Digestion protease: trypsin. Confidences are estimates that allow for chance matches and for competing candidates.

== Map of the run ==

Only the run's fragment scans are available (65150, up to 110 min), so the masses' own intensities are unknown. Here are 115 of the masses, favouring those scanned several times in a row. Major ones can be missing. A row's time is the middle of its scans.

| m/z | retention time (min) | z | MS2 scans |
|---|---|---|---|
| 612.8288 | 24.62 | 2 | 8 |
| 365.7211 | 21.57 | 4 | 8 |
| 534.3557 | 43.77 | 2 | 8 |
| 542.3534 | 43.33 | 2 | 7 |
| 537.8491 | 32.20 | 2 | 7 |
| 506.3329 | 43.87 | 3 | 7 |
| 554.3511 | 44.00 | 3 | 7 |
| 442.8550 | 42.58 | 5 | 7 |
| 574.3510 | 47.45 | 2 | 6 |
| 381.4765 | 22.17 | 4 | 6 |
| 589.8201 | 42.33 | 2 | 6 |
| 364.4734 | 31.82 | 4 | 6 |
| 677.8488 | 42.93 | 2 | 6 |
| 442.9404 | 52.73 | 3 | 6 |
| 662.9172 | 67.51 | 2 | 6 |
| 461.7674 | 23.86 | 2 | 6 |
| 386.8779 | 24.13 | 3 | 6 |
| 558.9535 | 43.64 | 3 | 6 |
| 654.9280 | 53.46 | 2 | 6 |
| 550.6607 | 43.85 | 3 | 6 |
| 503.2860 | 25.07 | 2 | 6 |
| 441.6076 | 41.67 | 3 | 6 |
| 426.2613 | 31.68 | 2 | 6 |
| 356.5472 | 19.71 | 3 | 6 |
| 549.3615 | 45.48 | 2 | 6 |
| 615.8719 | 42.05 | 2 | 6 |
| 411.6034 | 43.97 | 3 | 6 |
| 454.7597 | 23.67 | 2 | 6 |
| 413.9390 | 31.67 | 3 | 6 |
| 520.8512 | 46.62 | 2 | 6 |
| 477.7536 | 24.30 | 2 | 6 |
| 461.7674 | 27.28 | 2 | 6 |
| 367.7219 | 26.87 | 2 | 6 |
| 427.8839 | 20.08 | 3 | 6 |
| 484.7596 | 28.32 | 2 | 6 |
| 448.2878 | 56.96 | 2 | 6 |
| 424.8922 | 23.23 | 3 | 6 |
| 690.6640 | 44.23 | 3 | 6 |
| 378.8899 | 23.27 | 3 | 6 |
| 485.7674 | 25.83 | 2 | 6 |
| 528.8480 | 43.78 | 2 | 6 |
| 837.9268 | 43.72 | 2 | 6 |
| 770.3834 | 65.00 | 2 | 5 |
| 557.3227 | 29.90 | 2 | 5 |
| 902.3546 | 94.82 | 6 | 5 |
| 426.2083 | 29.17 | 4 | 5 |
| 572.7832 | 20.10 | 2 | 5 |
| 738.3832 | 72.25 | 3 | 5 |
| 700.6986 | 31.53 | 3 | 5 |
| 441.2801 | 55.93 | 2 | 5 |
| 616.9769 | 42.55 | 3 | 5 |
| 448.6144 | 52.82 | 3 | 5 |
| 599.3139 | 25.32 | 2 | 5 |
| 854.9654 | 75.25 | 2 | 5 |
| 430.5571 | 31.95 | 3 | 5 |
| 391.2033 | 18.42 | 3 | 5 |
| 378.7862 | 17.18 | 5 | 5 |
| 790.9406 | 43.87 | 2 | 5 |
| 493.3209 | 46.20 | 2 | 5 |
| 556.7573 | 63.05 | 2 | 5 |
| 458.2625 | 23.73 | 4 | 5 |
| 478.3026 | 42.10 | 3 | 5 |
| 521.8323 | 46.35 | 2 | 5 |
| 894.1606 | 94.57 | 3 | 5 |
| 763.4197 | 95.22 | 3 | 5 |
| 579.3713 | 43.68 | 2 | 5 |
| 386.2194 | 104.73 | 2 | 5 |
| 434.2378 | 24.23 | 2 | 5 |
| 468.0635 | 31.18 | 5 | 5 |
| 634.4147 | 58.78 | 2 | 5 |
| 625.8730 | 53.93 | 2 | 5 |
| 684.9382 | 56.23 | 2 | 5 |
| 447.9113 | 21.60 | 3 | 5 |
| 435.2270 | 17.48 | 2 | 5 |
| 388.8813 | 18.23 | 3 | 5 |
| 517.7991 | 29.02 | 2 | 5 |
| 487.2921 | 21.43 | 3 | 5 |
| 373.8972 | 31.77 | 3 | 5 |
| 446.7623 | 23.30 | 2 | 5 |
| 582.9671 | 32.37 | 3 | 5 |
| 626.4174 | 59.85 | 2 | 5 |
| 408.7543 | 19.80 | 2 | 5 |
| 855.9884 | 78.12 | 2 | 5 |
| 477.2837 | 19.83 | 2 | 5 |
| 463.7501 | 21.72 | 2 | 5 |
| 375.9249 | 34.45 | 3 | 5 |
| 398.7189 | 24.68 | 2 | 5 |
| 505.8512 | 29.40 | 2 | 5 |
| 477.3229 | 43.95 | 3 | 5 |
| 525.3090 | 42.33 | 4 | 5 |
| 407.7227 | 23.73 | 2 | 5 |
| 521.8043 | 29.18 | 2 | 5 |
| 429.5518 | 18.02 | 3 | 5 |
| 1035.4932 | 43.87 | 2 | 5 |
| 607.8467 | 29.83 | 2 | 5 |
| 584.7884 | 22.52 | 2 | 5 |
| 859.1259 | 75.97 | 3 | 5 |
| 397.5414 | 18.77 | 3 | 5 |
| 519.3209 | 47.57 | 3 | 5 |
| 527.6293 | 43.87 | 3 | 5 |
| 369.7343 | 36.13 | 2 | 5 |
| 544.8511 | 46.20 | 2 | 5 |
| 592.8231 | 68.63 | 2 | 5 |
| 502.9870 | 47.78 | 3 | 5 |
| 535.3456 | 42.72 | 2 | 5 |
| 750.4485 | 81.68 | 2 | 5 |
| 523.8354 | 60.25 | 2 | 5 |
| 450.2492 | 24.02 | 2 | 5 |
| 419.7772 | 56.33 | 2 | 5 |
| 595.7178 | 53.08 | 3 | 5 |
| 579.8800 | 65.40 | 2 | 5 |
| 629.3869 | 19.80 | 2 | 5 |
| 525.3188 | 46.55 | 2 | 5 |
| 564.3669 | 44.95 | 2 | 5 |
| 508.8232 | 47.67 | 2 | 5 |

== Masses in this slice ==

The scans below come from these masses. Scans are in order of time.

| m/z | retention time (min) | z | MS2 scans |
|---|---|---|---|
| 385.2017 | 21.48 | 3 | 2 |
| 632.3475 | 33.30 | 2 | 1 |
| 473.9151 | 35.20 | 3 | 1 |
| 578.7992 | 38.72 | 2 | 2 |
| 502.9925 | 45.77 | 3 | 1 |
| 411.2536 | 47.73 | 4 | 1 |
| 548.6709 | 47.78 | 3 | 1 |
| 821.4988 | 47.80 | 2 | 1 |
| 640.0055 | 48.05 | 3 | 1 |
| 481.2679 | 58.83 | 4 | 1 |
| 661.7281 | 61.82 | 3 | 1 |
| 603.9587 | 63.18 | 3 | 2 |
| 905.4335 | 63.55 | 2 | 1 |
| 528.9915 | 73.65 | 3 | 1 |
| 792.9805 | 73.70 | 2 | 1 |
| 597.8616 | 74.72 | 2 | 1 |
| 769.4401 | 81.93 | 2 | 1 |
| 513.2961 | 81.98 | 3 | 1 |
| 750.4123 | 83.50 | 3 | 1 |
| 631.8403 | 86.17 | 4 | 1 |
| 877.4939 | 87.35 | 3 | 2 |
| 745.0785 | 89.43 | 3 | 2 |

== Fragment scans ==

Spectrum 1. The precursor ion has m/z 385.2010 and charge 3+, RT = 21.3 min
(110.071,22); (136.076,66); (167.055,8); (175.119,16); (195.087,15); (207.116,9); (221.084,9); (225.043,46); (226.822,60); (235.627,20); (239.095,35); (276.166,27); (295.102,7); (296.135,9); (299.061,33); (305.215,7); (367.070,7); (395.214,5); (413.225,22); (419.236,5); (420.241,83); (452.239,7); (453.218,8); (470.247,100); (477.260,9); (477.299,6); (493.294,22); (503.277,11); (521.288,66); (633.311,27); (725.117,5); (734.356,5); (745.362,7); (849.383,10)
Peak annotations: 175.12 y1+, 276.17 y2+, 413.23 y3+, 207.12 y3++, 470.25 y4+, 235.63 y4++, 633.31 y5+, 734.36 y6+, 420.24 b1+, 521.29 b2+, 395.21 y3-H2O+, 452.24 y4-H2O+, 453.22 y4-NH3+, 503.28 b2-H2O+, 493.29 a2+, 195.09 int. GH, 296.14 int. GHT, 110.07 H immonium, 136.08 Y immonium, 305.22 whole tag
Assignment: (tmtpro)-DTYGHTR (99%)

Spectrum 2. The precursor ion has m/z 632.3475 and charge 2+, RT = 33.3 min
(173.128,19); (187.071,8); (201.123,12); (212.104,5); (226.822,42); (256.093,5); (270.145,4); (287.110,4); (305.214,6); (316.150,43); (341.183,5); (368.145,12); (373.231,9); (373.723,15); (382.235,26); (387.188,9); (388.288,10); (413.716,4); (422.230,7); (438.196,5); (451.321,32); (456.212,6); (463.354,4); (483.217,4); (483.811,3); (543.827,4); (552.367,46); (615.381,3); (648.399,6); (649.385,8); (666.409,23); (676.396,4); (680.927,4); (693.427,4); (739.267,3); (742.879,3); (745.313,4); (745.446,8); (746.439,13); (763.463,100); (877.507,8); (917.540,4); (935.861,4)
Peak annotations: 451.32 y1+, 552.37 y2+, 666.41 y3+, 763.46 y4+, 382.24 y4++, 877.51 y5+, 201.12 b2+, 316.15 b3+, 387.19 b4+, 648.40 y3-H2O+, 649.39 y3-NH3+, 745.45 y4-H2O+, 746.44 y4-NH3+, 373.23 y4-H2O++, 373.72 y4-NH3++, 483.22 b5-H2O+, 173.13 a2+, 187.07 int. DA, 212.10 int. NP, 305.21 whole tag
Assignment: SLDANPNTK(tmtpro) (99%)

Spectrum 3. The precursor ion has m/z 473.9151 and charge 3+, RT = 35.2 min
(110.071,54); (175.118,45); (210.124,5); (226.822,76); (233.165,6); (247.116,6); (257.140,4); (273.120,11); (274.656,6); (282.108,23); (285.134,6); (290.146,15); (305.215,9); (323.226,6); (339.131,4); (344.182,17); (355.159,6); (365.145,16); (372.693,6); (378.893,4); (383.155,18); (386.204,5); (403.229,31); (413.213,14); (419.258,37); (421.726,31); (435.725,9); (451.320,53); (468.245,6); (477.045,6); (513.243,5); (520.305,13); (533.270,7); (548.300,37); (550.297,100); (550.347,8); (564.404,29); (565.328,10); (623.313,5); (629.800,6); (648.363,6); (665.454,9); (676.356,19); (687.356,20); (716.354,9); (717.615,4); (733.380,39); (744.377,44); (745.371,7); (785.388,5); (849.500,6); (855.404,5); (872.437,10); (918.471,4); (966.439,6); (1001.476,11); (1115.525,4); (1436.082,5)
Peak annotations: 175.12 y1+, 290.15 y2+, 403.23 y3+, 550.30 y4+, 687.36 y5+, 344.18 y5++, 744.38 y6+, 372.69 y6++, 872.44 y7+, 1001.48 y8+, 419.26 b1+, 548.30 b2+, 676.36 b3+, 733.38 b4+, 435.73 b5++, 623.31 b8++, 273.12 y2-NH3+, 386.20 y3-NH3+, 533.27 y4-NH3+, 855.40 y7-NH3+, 716.35 b4-NH3+, 520.31 a2+, 648.36 a3+, 468.25 p-NH3+++, 257.14 int. HF-CO, 285.13 int. HF, 513.24 int. HFID, 110.07 H immonium, 305.22 whole tag
Assignment: (tmtpro)-NEQGHFIDR (99%)

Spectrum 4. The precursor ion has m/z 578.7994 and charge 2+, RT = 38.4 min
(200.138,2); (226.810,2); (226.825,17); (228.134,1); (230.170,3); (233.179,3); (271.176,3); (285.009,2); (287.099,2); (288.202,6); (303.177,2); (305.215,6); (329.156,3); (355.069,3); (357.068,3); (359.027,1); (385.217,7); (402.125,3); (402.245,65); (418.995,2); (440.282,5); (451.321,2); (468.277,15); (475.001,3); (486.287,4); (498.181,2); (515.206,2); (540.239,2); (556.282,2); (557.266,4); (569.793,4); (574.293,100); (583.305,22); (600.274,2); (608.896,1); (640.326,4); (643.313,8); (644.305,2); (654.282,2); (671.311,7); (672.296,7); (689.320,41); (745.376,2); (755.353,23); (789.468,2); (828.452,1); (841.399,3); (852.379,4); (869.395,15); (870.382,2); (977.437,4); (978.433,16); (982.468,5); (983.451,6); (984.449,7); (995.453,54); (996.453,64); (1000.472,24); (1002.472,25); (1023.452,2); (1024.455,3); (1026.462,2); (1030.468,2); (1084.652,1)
Peak annotations: 288.20 y2+, 402.25 y3+, 574.29 y5+, 689.32 y6+, 468.28 b1+, 583.31 b2+, 640.33 b3+, 755.35 b4+, 869.40 b5+, 271.18 y2-NH3+, 385.22 y3-NH3+, 556.28 y5-H2O+, 557.27 y5-NH3+, 671.31 y6-H2O+, 672.30 y6-NH3+, 440.28 a1+, 841.40 a5+, 569.79 p-H2O++, 200.14 int. NL-CO, 228.13 int. NL, 287.10 int. GDN, 402.13 int. N(deam)GDN, 305.22 whole tag
Assignment: (tmtpro)-YN(deam)GDNLR (99%)

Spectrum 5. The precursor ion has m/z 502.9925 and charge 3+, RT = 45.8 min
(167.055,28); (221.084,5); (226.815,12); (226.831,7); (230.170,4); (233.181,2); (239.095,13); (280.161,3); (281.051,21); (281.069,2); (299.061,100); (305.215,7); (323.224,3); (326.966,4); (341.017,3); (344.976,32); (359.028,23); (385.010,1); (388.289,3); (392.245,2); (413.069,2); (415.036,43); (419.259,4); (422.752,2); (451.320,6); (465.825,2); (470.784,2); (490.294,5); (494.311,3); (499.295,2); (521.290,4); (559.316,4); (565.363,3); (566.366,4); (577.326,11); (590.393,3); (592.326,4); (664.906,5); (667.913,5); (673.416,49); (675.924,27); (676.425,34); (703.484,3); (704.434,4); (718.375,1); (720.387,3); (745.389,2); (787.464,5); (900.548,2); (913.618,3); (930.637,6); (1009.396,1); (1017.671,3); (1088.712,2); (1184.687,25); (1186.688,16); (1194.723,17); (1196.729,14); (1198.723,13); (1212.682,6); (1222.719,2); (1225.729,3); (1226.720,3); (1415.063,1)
Peak annotations: 930.64 y5+, 465.83 y5++, 1017.67 y6+, 1088.71 y7+, 419.26 b1+, 490.29 b2+, 577.33 b3+, 787.46 b5+, 900.55 b6+, 590.39 y2-NH3+, 703.48 y3-NH3+, 913.62 y5-NH3+, 559.32 b3-H2O+, 305.22 whole tag
Assignment: (tmtpro)-NASPILK(tmtpro)R (90%)

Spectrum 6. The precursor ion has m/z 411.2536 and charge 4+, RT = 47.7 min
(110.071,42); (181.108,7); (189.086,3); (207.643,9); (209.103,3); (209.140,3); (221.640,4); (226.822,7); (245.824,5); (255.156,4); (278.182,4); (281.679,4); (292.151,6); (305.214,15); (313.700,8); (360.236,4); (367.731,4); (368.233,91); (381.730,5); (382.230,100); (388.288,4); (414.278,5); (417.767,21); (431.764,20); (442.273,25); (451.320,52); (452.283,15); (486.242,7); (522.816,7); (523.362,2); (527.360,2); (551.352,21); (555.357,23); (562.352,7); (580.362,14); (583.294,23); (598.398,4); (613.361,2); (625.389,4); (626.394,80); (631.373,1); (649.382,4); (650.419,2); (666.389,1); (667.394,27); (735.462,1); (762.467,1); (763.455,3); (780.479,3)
Peak annotations: 451.32 y1+, 580.36 y2+, 667.39 y3+, 780.48 y4+, 442.27 b1+, 221.64 b1++, 555.36 b2+, 278.18 b2++, 626.39 b3+, 313.70 b3++, 763.46 b4+, 382.23 b4++, 255.16 b4+++, 431.76 b5++, 562.35 y2-H2O+, 281.68 y2-H2O++, 649.38 y3-H2O+, 762.47 y4-H2O+, 522.82 b7-H2O++, 414.28 a1+, 527.36 a2+, 598.40 a3+, 735.46 a4+, 181.11 int. AH-CO, 209.10 int. AH, 110.07 H immonium, 305.21 whole tag
Assignment: (tmtpro)-HLAHVLSEK(tmtpro) (99%)

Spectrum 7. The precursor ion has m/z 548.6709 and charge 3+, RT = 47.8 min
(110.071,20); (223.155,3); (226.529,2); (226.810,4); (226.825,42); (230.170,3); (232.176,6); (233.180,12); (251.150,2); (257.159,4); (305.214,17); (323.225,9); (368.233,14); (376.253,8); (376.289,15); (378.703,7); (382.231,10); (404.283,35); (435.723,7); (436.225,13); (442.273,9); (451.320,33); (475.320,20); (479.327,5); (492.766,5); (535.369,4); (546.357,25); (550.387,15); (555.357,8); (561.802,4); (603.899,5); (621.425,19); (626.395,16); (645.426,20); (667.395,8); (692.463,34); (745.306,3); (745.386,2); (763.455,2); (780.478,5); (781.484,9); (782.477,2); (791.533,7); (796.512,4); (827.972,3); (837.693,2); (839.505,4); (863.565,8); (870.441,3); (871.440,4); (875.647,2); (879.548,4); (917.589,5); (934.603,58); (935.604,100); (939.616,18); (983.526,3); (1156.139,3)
Peak annotations: 451.32 y1+, 667.40 y3+, 780.48 y4+, 879.55 y5+, 442.27 b1+, 555.36 b2+, 626.40 b3+, 763.46 b4+, 382.23 b4++, 110.07 H immonium, 305.21 whole tag, 781.48 y4+ 13C
Assignment: (tmtpro)-HLAHVLSEK(tmtpro) with an M+2 precursor (99%)

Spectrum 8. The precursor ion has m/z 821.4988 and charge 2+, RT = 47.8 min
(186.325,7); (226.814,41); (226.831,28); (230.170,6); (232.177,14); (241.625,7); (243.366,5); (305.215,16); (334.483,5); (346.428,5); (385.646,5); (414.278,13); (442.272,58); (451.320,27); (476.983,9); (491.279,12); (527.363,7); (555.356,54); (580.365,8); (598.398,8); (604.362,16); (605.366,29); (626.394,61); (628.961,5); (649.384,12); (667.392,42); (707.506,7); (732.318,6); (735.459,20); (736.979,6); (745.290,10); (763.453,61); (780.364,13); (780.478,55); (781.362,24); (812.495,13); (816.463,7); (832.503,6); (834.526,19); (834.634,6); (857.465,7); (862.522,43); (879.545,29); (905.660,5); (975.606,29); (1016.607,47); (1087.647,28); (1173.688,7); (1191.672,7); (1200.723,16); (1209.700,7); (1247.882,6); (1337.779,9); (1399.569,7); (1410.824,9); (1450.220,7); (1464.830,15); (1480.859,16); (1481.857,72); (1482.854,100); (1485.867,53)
Same neutral mass as scan 6, in a different charge state and at about the same time. Recurring here: that scan's b1+, b2+, b3+, b4+, y1+, y2+, y3+ and y4+.
Peak annotations: 451.32 y1+, 580.37 y2+, 667.39 y3+, 780.48 y4+, 879.55 y5+, 1016.61 y6+, 1087.65 y7+, 1200.72 y8+, 442.27 b1+, 555.36 b2+, 626.39 b3+, 763.45 b4+, 862.52 b5+, 975.61 b6+, 1191.67 b8+, 649.38 y3-H2O+, 414.28 a1+, 527.36 a2+, 598.40 a3+, 735.46 a4+, 834.53 a5+, 812.50 p-H2O++, 305.22 whole tag
Assignment: (tmtpro)-HLAHVLSEK(tmtpro) (99%)

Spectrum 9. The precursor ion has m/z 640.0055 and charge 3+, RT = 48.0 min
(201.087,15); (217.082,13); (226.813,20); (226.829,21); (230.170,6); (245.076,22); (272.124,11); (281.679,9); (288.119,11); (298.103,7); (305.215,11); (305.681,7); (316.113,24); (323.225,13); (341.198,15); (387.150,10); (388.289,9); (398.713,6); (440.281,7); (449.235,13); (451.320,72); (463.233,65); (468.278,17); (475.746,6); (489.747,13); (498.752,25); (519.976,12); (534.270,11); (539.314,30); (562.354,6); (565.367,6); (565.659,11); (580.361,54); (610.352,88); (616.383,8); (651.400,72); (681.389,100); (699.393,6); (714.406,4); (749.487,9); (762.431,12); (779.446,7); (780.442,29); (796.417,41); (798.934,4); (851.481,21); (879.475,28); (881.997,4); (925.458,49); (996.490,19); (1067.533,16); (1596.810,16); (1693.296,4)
Peak annotations: 451.32 y1+, 580.36 y2+, 651.40 y3+, 780.44 y4+, 851.48 y5+, 468.28 b1+, 539.31 b2+, 610.35 b3+, 681.39 b4+, 796.42 b5+, 925.46 b6+, 996.49 b7+, 1067.53 b8+, 562.35 y2-H2O+, 281.68 y2-H2O++, 762.43 y4-H2O+, 440.28 a1+, 201.09 int. EA, 217.08 int. N(deam)E-CO, 245.08 int. N(deam)E, 272.12 int. EAA, 298.10 int. AN(deam)E-H2O, 316.11 int. AN(deam)E, 387.15 int. AAN(deam)E, 305.22 whole tag
Assignment: (tmtpro)-YAAAN(deam)EAAAEAEK(tmtpro) (99%)

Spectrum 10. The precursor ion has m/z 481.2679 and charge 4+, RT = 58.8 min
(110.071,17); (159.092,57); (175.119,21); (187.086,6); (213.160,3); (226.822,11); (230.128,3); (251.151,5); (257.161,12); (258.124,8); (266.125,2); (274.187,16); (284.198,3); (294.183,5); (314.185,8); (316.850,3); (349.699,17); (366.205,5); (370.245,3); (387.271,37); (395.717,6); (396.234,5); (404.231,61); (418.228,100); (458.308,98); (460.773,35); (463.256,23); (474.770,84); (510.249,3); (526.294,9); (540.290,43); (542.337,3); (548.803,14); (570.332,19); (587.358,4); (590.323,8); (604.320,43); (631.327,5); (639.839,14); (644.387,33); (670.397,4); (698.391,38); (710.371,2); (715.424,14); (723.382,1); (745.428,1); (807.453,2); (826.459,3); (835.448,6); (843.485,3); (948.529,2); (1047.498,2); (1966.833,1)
Peak annotations: 175.12 y1+, 274.19 y2+, 387.27 y3+, 458.31 y4+, 644.39 y5+, 715.42 y6+, 843.49 y7+, 570.33 b2+, 698.39 b3+, 349.70 b3++, 835.45 b4+, 418.23 b4++, 948.53 b5+, 474.77 b5++, 316.85 b5+++, 540.29 b6++, 604.32 b7++, 639.84 b8++, 257.16 y2-NH3+, 370.25 y3-NH3+, 314.19 y5-NH3++, 826.46 y7-NH3+, 631.33 b8-NH3++, 542.34 a2+, 670.40 a3+, 807.45 a4+, 213.16 int. IV, 230.13 int. AW-CO, 251.15 int. HL, 258.12 int. AW, 266.13 int. HQ, 284.20 int. AIV, 510.25 int. QHLM, 110.07 H immonium, 159.09 W immonium
Assignment: (tmtpro)-QHQHLMQAWAIVR (99%)

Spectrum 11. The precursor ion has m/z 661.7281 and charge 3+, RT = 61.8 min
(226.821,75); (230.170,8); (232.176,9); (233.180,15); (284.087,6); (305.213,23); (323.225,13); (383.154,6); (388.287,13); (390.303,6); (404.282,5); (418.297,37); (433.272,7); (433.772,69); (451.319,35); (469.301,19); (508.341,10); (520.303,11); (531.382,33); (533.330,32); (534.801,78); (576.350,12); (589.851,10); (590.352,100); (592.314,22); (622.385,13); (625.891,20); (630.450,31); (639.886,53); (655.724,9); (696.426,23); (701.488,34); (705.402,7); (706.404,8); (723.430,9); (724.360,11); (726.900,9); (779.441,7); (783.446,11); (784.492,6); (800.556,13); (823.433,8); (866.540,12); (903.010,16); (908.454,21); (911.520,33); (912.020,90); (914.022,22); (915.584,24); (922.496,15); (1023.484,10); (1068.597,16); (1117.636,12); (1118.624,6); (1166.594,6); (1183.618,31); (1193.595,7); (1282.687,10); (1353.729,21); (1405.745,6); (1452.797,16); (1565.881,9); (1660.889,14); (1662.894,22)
Peak annotations: 866.54 y5+, 433.77 y5++, 1068.60 y7+, 534.80 y7++, 1183.62 y8+, 592.31 y8++, 1282.69 y9+, 1353.73 y10+, 1452.80 y11+, 726.90 y11++, 1565.88 y12+, 783.45 y12++, 418.30 b1+, 531.38 b2+, 630.45 b3+, 701.49 b4+, 800.56 b5+, 915.58 b6+, 1117.64 b8+, 1166.59 y8-NH3+, 390.30 a1+, 655.72 p-H2O+++, 305.21 whole tag
Assignment: (tmtpro)-LIVAVN(deam)SDASTK(tmtpro)R (99%)

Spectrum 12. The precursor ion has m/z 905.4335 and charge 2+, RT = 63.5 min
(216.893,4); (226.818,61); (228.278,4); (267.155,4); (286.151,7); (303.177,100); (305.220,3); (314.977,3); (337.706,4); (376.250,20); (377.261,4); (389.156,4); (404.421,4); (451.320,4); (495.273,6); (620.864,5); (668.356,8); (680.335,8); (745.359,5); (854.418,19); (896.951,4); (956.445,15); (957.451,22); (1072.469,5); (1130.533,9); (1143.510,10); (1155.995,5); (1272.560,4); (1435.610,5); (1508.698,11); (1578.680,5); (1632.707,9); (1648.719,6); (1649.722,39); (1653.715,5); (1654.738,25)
Peak annotations: 303.18 y2+, 680.34 y5+, 956.45 y7+, 376.25 b1+, 668.36 b3+, 854.42 b5+, 1130.53 b7+, 286.15 y2-NH3+
Assignment: (tmtpro)-AYEADFEVYDQR (90%)

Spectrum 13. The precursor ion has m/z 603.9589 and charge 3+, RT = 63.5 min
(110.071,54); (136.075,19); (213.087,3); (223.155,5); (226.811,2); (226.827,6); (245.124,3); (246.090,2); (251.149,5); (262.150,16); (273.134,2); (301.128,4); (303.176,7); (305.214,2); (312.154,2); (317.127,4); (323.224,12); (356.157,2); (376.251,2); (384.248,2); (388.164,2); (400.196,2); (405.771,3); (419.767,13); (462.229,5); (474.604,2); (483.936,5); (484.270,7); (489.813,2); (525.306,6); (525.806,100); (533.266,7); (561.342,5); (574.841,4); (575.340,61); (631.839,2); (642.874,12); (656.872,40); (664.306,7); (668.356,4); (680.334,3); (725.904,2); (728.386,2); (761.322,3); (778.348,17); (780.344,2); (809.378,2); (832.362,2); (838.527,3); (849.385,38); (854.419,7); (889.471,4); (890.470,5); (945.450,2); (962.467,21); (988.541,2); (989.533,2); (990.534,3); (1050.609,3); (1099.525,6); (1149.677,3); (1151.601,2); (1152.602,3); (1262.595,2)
Same neutral mass as scan 12, at another charge and at about the same time. Recurring here: that scan's b1+, b3+, b5+, y2+ and y5+.
Peak annotations: 303.18 y2+, 680.33 y5+, 809.38 y6+, 376.25 b1+, 668.36 b3+, 854.42 b5+, 400.20 y3-H2O+, 136.08 Y immonium, 305.21 whole tag
Assignment: (tmtpro)-AYEADFEVYDQR (90%)

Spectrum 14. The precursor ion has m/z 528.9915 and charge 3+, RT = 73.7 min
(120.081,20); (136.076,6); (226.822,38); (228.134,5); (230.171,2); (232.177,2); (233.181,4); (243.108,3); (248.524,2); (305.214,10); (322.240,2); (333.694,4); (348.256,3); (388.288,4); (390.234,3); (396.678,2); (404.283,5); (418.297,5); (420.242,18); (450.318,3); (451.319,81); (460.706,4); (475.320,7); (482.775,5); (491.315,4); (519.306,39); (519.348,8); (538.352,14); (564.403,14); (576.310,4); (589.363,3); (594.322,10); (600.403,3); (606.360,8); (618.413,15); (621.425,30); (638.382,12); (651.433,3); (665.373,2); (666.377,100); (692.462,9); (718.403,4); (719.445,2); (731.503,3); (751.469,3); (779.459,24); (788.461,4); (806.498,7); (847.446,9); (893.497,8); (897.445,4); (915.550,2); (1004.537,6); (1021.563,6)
Peak annotations: 451.32 y1+, 564.40 y2+, 621.43 y3+, 692.46 y4+, 806.50 y5+, 420.24 b1+, 519.31 b2+, 666.38 b3+, 779.46 b4+, 893.50 b5+, 1021.56 b7+, 1004.54 b7-NH3+, 491.32 a2+, 638.38 a3+, 751.47 a4+, 228.13 int. IN, 243.11 int. NAG, 120.08 F immonium, 305.21 whole tag
Assignment: (tmtpro)-DVFINAGIK(tmtpro) (99%)

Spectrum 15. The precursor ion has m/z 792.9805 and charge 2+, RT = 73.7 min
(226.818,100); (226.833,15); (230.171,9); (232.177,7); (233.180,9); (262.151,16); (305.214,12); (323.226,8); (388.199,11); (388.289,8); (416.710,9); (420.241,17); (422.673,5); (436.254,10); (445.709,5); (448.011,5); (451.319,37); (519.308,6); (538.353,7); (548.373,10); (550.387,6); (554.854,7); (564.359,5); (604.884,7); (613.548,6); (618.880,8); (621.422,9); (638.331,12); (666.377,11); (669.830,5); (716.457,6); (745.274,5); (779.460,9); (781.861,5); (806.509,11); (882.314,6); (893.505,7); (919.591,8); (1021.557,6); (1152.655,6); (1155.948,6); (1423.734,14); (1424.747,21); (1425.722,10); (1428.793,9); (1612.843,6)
The same neutral mass as scan 14, in a different charge state and at about the same time. Recurring here: that scan's b2+, b3+, b4+, b5+, b7+, y1+, y3+ and y5+.
Peak annotations: 451.32 y1+, 621.42 y3+, 806.51 y5+, 919.59 y6+, 420.24 b1+, 519.31 b2+, 666.38 b3+, 779.46 b4+, 893.51 b5+, 1021.56 b7+, 305.21 whole tag
Assignment: (tmtpro)-DVFINAGIK(tmtpro) (99%)

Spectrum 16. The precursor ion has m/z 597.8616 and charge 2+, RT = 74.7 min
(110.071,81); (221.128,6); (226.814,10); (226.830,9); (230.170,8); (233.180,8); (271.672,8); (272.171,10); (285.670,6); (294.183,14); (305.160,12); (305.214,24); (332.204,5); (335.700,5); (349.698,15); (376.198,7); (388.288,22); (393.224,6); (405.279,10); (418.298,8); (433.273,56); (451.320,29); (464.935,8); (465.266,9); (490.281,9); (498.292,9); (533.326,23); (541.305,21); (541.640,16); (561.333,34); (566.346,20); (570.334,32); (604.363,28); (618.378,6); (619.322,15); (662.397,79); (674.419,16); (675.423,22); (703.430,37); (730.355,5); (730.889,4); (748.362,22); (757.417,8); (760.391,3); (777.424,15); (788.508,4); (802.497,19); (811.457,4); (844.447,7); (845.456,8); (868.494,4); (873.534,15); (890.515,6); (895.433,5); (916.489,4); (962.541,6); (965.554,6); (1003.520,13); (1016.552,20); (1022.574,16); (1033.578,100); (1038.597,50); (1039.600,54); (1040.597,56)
Peak annotations: 393.22 y3+, 662.40 y6+, 777.42 y7+, 418.30 b1+, 533.33 b2+, 604.36 b3+, 703.43 b4+, 802.50 b5+, 873.53 b6+, 305.16 y2-NH3+, 376.20 y3-NH3+, 760.39 y7-NH3+, 305.21 whole tag
Assignment: (tmtpro)-LDAVVAFR (99%)

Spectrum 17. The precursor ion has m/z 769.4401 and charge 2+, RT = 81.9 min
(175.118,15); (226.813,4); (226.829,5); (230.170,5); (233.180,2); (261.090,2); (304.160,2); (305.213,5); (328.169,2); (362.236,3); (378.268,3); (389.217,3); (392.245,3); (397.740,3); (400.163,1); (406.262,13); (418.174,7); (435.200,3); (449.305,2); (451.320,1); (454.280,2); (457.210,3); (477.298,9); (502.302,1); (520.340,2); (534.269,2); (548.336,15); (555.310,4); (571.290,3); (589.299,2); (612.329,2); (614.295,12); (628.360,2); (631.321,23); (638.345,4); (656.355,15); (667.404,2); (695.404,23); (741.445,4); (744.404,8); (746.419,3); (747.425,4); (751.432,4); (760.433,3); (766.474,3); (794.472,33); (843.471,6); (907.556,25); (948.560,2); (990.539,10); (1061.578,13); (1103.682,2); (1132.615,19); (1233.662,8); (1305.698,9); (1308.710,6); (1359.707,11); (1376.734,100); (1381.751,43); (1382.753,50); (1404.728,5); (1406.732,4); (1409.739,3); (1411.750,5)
Peak annotations: 175.12 y1+, 304.16 y2+, 435.20 y3+, 534.27 y4+, 631.32 y5+, 744.40 y6+, 843.47 y7+, 990.54 y8+, 1061.58 y9+, 1132.62 y10+, 406.26 b1+, 477.30 b2+, 548.34 b3+, 695.40 b4+, 794.47 b5+, 907.56 b6+, 1103.68 b8+, 418.17 y3-NH3+, 614.30 y5-NH3+, 378.27 a1+, 449.31 a2+, 520.34 a3+, 667.40 a4+, 766.47 a5+, 760.43 p-H2O++, 261.09 int. ME, 328.17 int. PVM, 389.22 int. AAFV, 457.21 int. PVME, 305.21 whole tag
Assignment: (tmtpro)-TAAFVIPVMER (99%)

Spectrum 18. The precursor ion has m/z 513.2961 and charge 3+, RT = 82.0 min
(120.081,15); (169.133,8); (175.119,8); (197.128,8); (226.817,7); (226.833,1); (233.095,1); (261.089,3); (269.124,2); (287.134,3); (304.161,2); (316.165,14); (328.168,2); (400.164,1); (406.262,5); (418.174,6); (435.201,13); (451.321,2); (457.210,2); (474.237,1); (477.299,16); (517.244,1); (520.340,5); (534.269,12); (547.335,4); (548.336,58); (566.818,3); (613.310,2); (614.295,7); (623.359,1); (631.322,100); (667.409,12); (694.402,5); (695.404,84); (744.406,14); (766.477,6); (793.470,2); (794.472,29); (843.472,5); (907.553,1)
Same neutral mass as scan 17, in a different charge state and at about the same time. The peaks in common include that scan's b6+, y1+, y2+, y3+, y4+, y5+, y6+ and y7+.
Peak annotations: 175.12 y1+, 304.16 y2+, 435.20 y3+, 534.27 y4+, 631.32 y5+, 316.17 y5++, 744.41 y6+, 843.47 y7+, 566.82 y10++, 406.26 b1+, 477.30 b2+, 548.34 b3+, 695.40 b4+, 794.47 b5+, 907.55 b6+, 287.13 y2-NH3+, 418.17 y3-NH3+, 517.24 y4-NH3+, 613.31 y5-H2O+, 614.30 y5-NH3+, 520.34 a3+, 667.41 a4+, 766.48 a5+, 169.13 int. PV-CO, 197.13 int. PV, 233.10 int. ME-CO, 261.09 int. ME, 328.17 int. PVM, 457.21 int. PVME, 120.08 F immonium
Assignment: (tmtpro)-TAAFVIPVMER (99%)

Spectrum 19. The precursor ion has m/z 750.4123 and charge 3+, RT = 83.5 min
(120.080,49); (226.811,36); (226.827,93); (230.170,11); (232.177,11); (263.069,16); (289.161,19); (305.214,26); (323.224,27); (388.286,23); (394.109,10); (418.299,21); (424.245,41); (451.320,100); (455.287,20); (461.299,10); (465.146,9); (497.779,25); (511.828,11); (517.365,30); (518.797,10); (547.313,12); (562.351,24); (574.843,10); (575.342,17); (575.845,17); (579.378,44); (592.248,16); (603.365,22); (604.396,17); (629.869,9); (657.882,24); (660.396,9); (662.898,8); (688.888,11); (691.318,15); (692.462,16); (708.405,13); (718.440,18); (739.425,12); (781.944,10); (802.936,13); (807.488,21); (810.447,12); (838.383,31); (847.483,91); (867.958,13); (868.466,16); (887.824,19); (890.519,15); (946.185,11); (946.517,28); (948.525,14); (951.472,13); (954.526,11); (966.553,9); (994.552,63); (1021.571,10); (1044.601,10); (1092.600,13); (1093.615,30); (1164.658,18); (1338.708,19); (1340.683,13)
Peak annotations: 451.32 y1+, 579.38 y2+, 692.46 y3+, 807.49 y4+, 954.53 y5+, 418.30 b1+, 517.37 b2+, 604.40 b3+, 718.44 b4+, 847.48 b5+, 994.55 b6+, 1093.62 b7+, 1164.66 b8+, 562.35 y2-NH3+, 1021.57 y6-CH4SO+, 1092.60 y7-CH4SO+, 966.55 a6+, 394.11 int. MM(ox)D, 465.15 int. AMM(ox)D, 120.08 F immonium, 305.21 whole tag
Assignment: (tmtpro)-LVSNEFVAMM(ox)DLQK(tmtpro) (95%)

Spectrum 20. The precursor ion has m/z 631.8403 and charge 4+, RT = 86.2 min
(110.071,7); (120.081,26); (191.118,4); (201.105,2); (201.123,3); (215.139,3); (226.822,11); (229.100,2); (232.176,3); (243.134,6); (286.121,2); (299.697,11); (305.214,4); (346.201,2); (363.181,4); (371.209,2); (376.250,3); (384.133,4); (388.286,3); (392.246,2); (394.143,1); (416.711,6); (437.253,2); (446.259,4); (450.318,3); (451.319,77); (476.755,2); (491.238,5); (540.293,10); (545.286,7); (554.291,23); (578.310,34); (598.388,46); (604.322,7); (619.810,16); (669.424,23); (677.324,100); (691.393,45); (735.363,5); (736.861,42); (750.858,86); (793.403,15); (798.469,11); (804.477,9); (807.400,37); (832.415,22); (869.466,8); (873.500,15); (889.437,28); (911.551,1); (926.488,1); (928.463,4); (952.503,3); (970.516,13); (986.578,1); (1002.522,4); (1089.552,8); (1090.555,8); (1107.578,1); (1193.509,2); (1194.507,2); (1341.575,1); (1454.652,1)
Peak annotations: 451.32 y1+, 598.39 y2+, 299.70 y2++, 669.42 y3+, 798.47 y4+, 911.55 y5+, 376.25 b1+, 869.47 b5+, 970.52 b6+, 1107.58 b7+, 554.29 b7++, 619.81 b8++, 677.32 b9++, 750.86 b10++, 807.40 b11++, 928.46 b13++, 952.50 b6-H2O+, 1090.56 b7-NH3+, 545.29 b7-H2O++, 215.14 int. IE-CO, 243.13 int. IE, 384.13 int. HMD, 394.14 int. MDF, 110.07 H immonium, 120.08 F immonium, 305.21 whole tag
Assignment: (tmtpro)-ATYTQTHMDFIIEAFK(tmtpro) (99%)

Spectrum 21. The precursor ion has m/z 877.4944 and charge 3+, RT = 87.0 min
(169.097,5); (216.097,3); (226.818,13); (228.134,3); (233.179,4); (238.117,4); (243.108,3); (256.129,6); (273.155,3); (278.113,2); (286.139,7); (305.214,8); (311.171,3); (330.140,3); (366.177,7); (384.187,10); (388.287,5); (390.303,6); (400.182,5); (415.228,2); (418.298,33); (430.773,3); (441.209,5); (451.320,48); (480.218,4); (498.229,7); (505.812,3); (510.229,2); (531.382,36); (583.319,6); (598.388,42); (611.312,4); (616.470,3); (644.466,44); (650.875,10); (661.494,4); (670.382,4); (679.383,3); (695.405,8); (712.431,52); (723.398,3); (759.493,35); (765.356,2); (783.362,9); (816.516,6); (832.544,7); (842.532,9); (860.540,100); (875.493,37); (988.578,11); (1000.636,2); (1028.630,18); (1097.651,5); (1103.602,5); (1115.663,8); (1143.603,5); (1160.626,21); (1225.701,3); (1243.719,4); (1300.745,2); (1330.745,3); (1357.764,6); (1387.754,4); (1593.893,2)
Peak annotations: 451.32 y1+, 598.39 y2+, 712.43 y3+, 875.49 y4+, 988.58 y5+, 1103.60 y6+, 1160.63 y7+, 1387.75 y10+, 418.30 b1+, 531.38 b2+, 644.47 b3+, 759.49 b4+, 860.54 b5+, 1028.63 b7+, 1115.66 b8+, 1243.72 b9+, 1300.75 b10+, 1357.76 b11+, 695.41 y3-NH3+, 1143.60 y7-NH3+, 842.53 b5-H2O+, 1097.65 b8-H2O+, 1225.70 b9-H2O+, 390.30 a1+, 616.47 a3+, 832.54 a5+, 1000.64 a7+, 169.10 int. PA, 216.10 int. SQ, 228.13 int. GGI, 238.12 int. PAS-H2O, 243.11 int. QGG, 256.13 int. PAS, 278.11 int. YN, 286.14 int. IGD, 330.14 int. SQGG, 384.19 int. PASQ, 441.21 int. PASQG, 498.23 int. PASQGG, 305.21 whole tag
Assignment: (tmtpro)-ILIN(deam)TPASQGGIGDLYNFK(tmtpro) (99%)

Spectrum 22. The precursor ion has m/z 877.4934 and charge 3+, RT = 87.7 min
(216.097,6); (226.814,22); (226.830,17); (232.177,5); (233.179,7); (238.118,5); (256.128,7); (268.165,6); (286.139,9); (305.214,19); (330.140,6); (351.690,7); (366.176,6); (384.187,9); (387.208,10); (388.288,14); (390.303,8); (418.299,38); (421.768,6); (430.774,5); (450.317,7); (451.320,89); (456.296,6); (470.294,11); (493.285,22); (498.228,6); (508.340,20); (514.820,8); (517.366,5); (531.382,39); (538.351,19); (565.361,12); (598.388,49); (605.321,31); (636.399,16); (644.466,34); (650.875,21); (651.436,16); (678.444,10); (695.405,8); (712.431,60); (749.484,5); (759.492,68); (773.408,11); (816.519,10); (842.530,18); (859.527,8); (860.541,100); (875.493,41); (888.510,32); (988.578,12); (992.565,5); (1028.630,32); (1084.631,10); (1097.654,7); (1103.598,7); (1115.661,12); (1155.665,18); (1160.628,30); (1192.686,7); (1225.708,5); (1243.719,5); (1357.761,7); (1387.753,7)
Same precursor as scan 21. Shared peaks include scan 21's y1+, y2+, y3+, y4+, y5+, y6+, y7+ and y10+.
Peak annotations: 451.32 y1+, 598.39 y2+, 712.43 y3+, 875.49 y4+, 988.58 y5+, 1103.60 y6+, 1160.63 y7+, 1387.75 y10+, 418.30 b1+, 531.38 b2+, 644.47 b3+, 759.49 b4+, 860.54 b5+, 1028.63 b7+, 1115.66 b8+, 1243.72 b9+, 1357.76 b11+, 695.41 y3-NH3+, 842.53 b5-H2O+, 1097.65 b8-H2O+, 1225.71 b9-H2O+, 390.30 a1+, 216.10 int. SQ, 238.12 int. PAS-H2O, 256.13 int. PAS, 286.14 int. IGD, 330.14 int. SQGG, 384.19 int. PASQ, 498.23 int. PASQGG, 305.21 whole tag
Assignment: (tmtpro)-ILIN(deam)TPASQGGIGDLYNFK(tmtpro) (99%)

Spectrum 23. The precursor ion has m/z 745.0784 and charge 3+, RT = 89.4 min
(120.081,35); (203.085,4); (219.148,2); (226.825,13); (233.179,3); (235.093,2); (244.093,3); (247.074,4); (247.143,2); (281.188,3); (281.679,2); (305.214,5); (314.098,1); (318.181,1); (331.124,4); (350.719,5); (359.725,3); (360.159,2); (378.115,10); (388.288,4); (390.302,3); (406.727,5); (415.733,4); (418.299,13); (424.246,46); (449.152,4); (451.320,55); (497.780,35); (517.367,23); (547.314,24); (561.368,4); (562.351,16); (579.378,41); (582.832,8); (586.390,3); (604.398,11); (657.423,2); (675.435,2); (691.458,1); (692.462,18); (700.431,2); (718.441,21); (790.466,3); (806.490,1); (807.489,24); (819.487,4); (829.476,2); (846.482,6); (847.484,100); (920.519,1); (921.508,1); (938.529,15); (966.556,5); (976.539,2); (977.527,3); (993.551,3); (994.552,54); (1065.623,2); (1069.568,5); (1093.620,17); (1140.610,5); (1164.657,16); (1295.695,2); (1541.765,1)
Compared with scan 19, the neutral mass is about 16.00 Da lighter. The peaks in common include scan 19's b5+, b6+, b7+, b8+, y1+, y2+, y3+ and y4+. Moved by the same mass: that scan's y5+ to 938.53.
Peak annotations: 451.32 y1+, 579.38 y2+, 692.46 y3+, 807.49 y4+, 938.53 y5+, 1069.57 y6+, 1140.61 y7+, 418.30 b1+, 517.37 b2+, 604.40 b3+, 718.44 b4+, 847.48 b5+, 994.55 b6+, 1093.62 b7+, 1164.66 b8+, 1295.70 b9+, 1541.77 b11+, 561.37 y2-H2O+, 562.35 y2-NH3+, 281.68 y2-NH3++, 675.44 y3-NH3+, 790.47 y4-NH3+, 920.52 y5-H2O+, 921.51 y5-NH3+, 586.39 b3-H2O+, 700.43 b4-H2O+, 829.48 b5-H2O+, 976.54 b6-H2O+, 977.53 b6-NH3+, 390.30 a1+, 819.49 a5+, 966.56 a6+, 1065.62 a7+, 203.09 int. AM, 219.15 int. FV-CO, 244.09 int. NE, 247.07 int. MD, 247.14 int. FV, 318.18 int. FVA, 331.12 int. SNE, 360.16 int. MDL, 378.12 int. MMD, 449.15 int. AMMD, 120.08 F immonium, 305.21 whole tag
Assignment: (tmtpro)-LVSNEFVAMMDLQK(tmtpro) (99%)

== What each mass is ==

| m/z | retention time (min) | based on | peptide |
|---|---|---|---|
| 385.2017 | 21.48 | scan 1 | (tmtpro)-DTYGHTR |
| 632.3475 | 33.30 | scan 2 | SLDANPNTK(tmtpro) |
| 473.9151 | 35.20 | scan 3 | (tmtpro)-NEQGHFIDR |
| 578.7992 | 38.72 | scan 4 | (tmtpro)-YN(deam)GDNLR |
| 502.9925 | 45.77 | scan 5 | (tmtpro)-NASPILK(tmtpro)R |
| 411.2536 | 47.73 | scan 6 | (tmtpro)-HLAHVLSEK(tmtpro) |
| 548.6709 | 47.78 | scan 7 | (tmtpro)-HLAHVLSEK(tmtpro) with an M+2 precursor |
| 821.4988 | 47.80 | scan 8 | (tmtpro)-HLAHVLSEK(tmtpro) |
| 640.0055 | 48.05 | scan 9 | (tmtpro)-YAAAN(deam)EAAAEAEK(tmtpro) |
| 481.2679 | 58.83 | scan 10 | (tmtpro)-QHQHLMQAWAIVR |
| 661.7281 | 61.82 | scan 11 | (tmtpro)-LIVAVN(deam)SDASTK(tmtpro)R |
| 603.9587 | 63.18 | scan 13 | (tmtpro)-AYEADFEVYDQR |
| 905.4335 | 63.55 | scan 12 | (tmtpro)-AYEADFEVYDQR |
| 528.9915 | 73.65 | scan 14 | (tmtpro)-DVFINAGIK(tmtpro) |
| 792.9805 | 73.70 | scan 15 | (tmtpro)-DVFINAGIK(tmtpro) |
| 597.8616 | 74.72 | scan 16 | (tmtpro)-LDAVVAFR |
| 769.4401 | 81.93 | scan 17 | (tmtpro)-TAAFVIPVMER |
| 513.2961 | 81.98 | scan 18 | (tmtpro)-TAAFVIPVMER |
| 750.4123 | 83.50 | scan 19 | (tmtpro)-LVSNEFVAMM(ox)DLQK(tmtpro) |
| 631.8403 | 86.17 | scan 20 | (tmtpro)-ATYTQTHMDFIIEAFK(tmtpro) |
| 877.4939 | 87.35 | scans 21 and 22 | (tmtpro)-ILIN(deam)TPASQGGIGDLYNFK(tmtpro) |
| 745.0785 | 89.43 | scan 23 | (tmtpro)-LVSNEFVAMMDLQK(tmtpro) |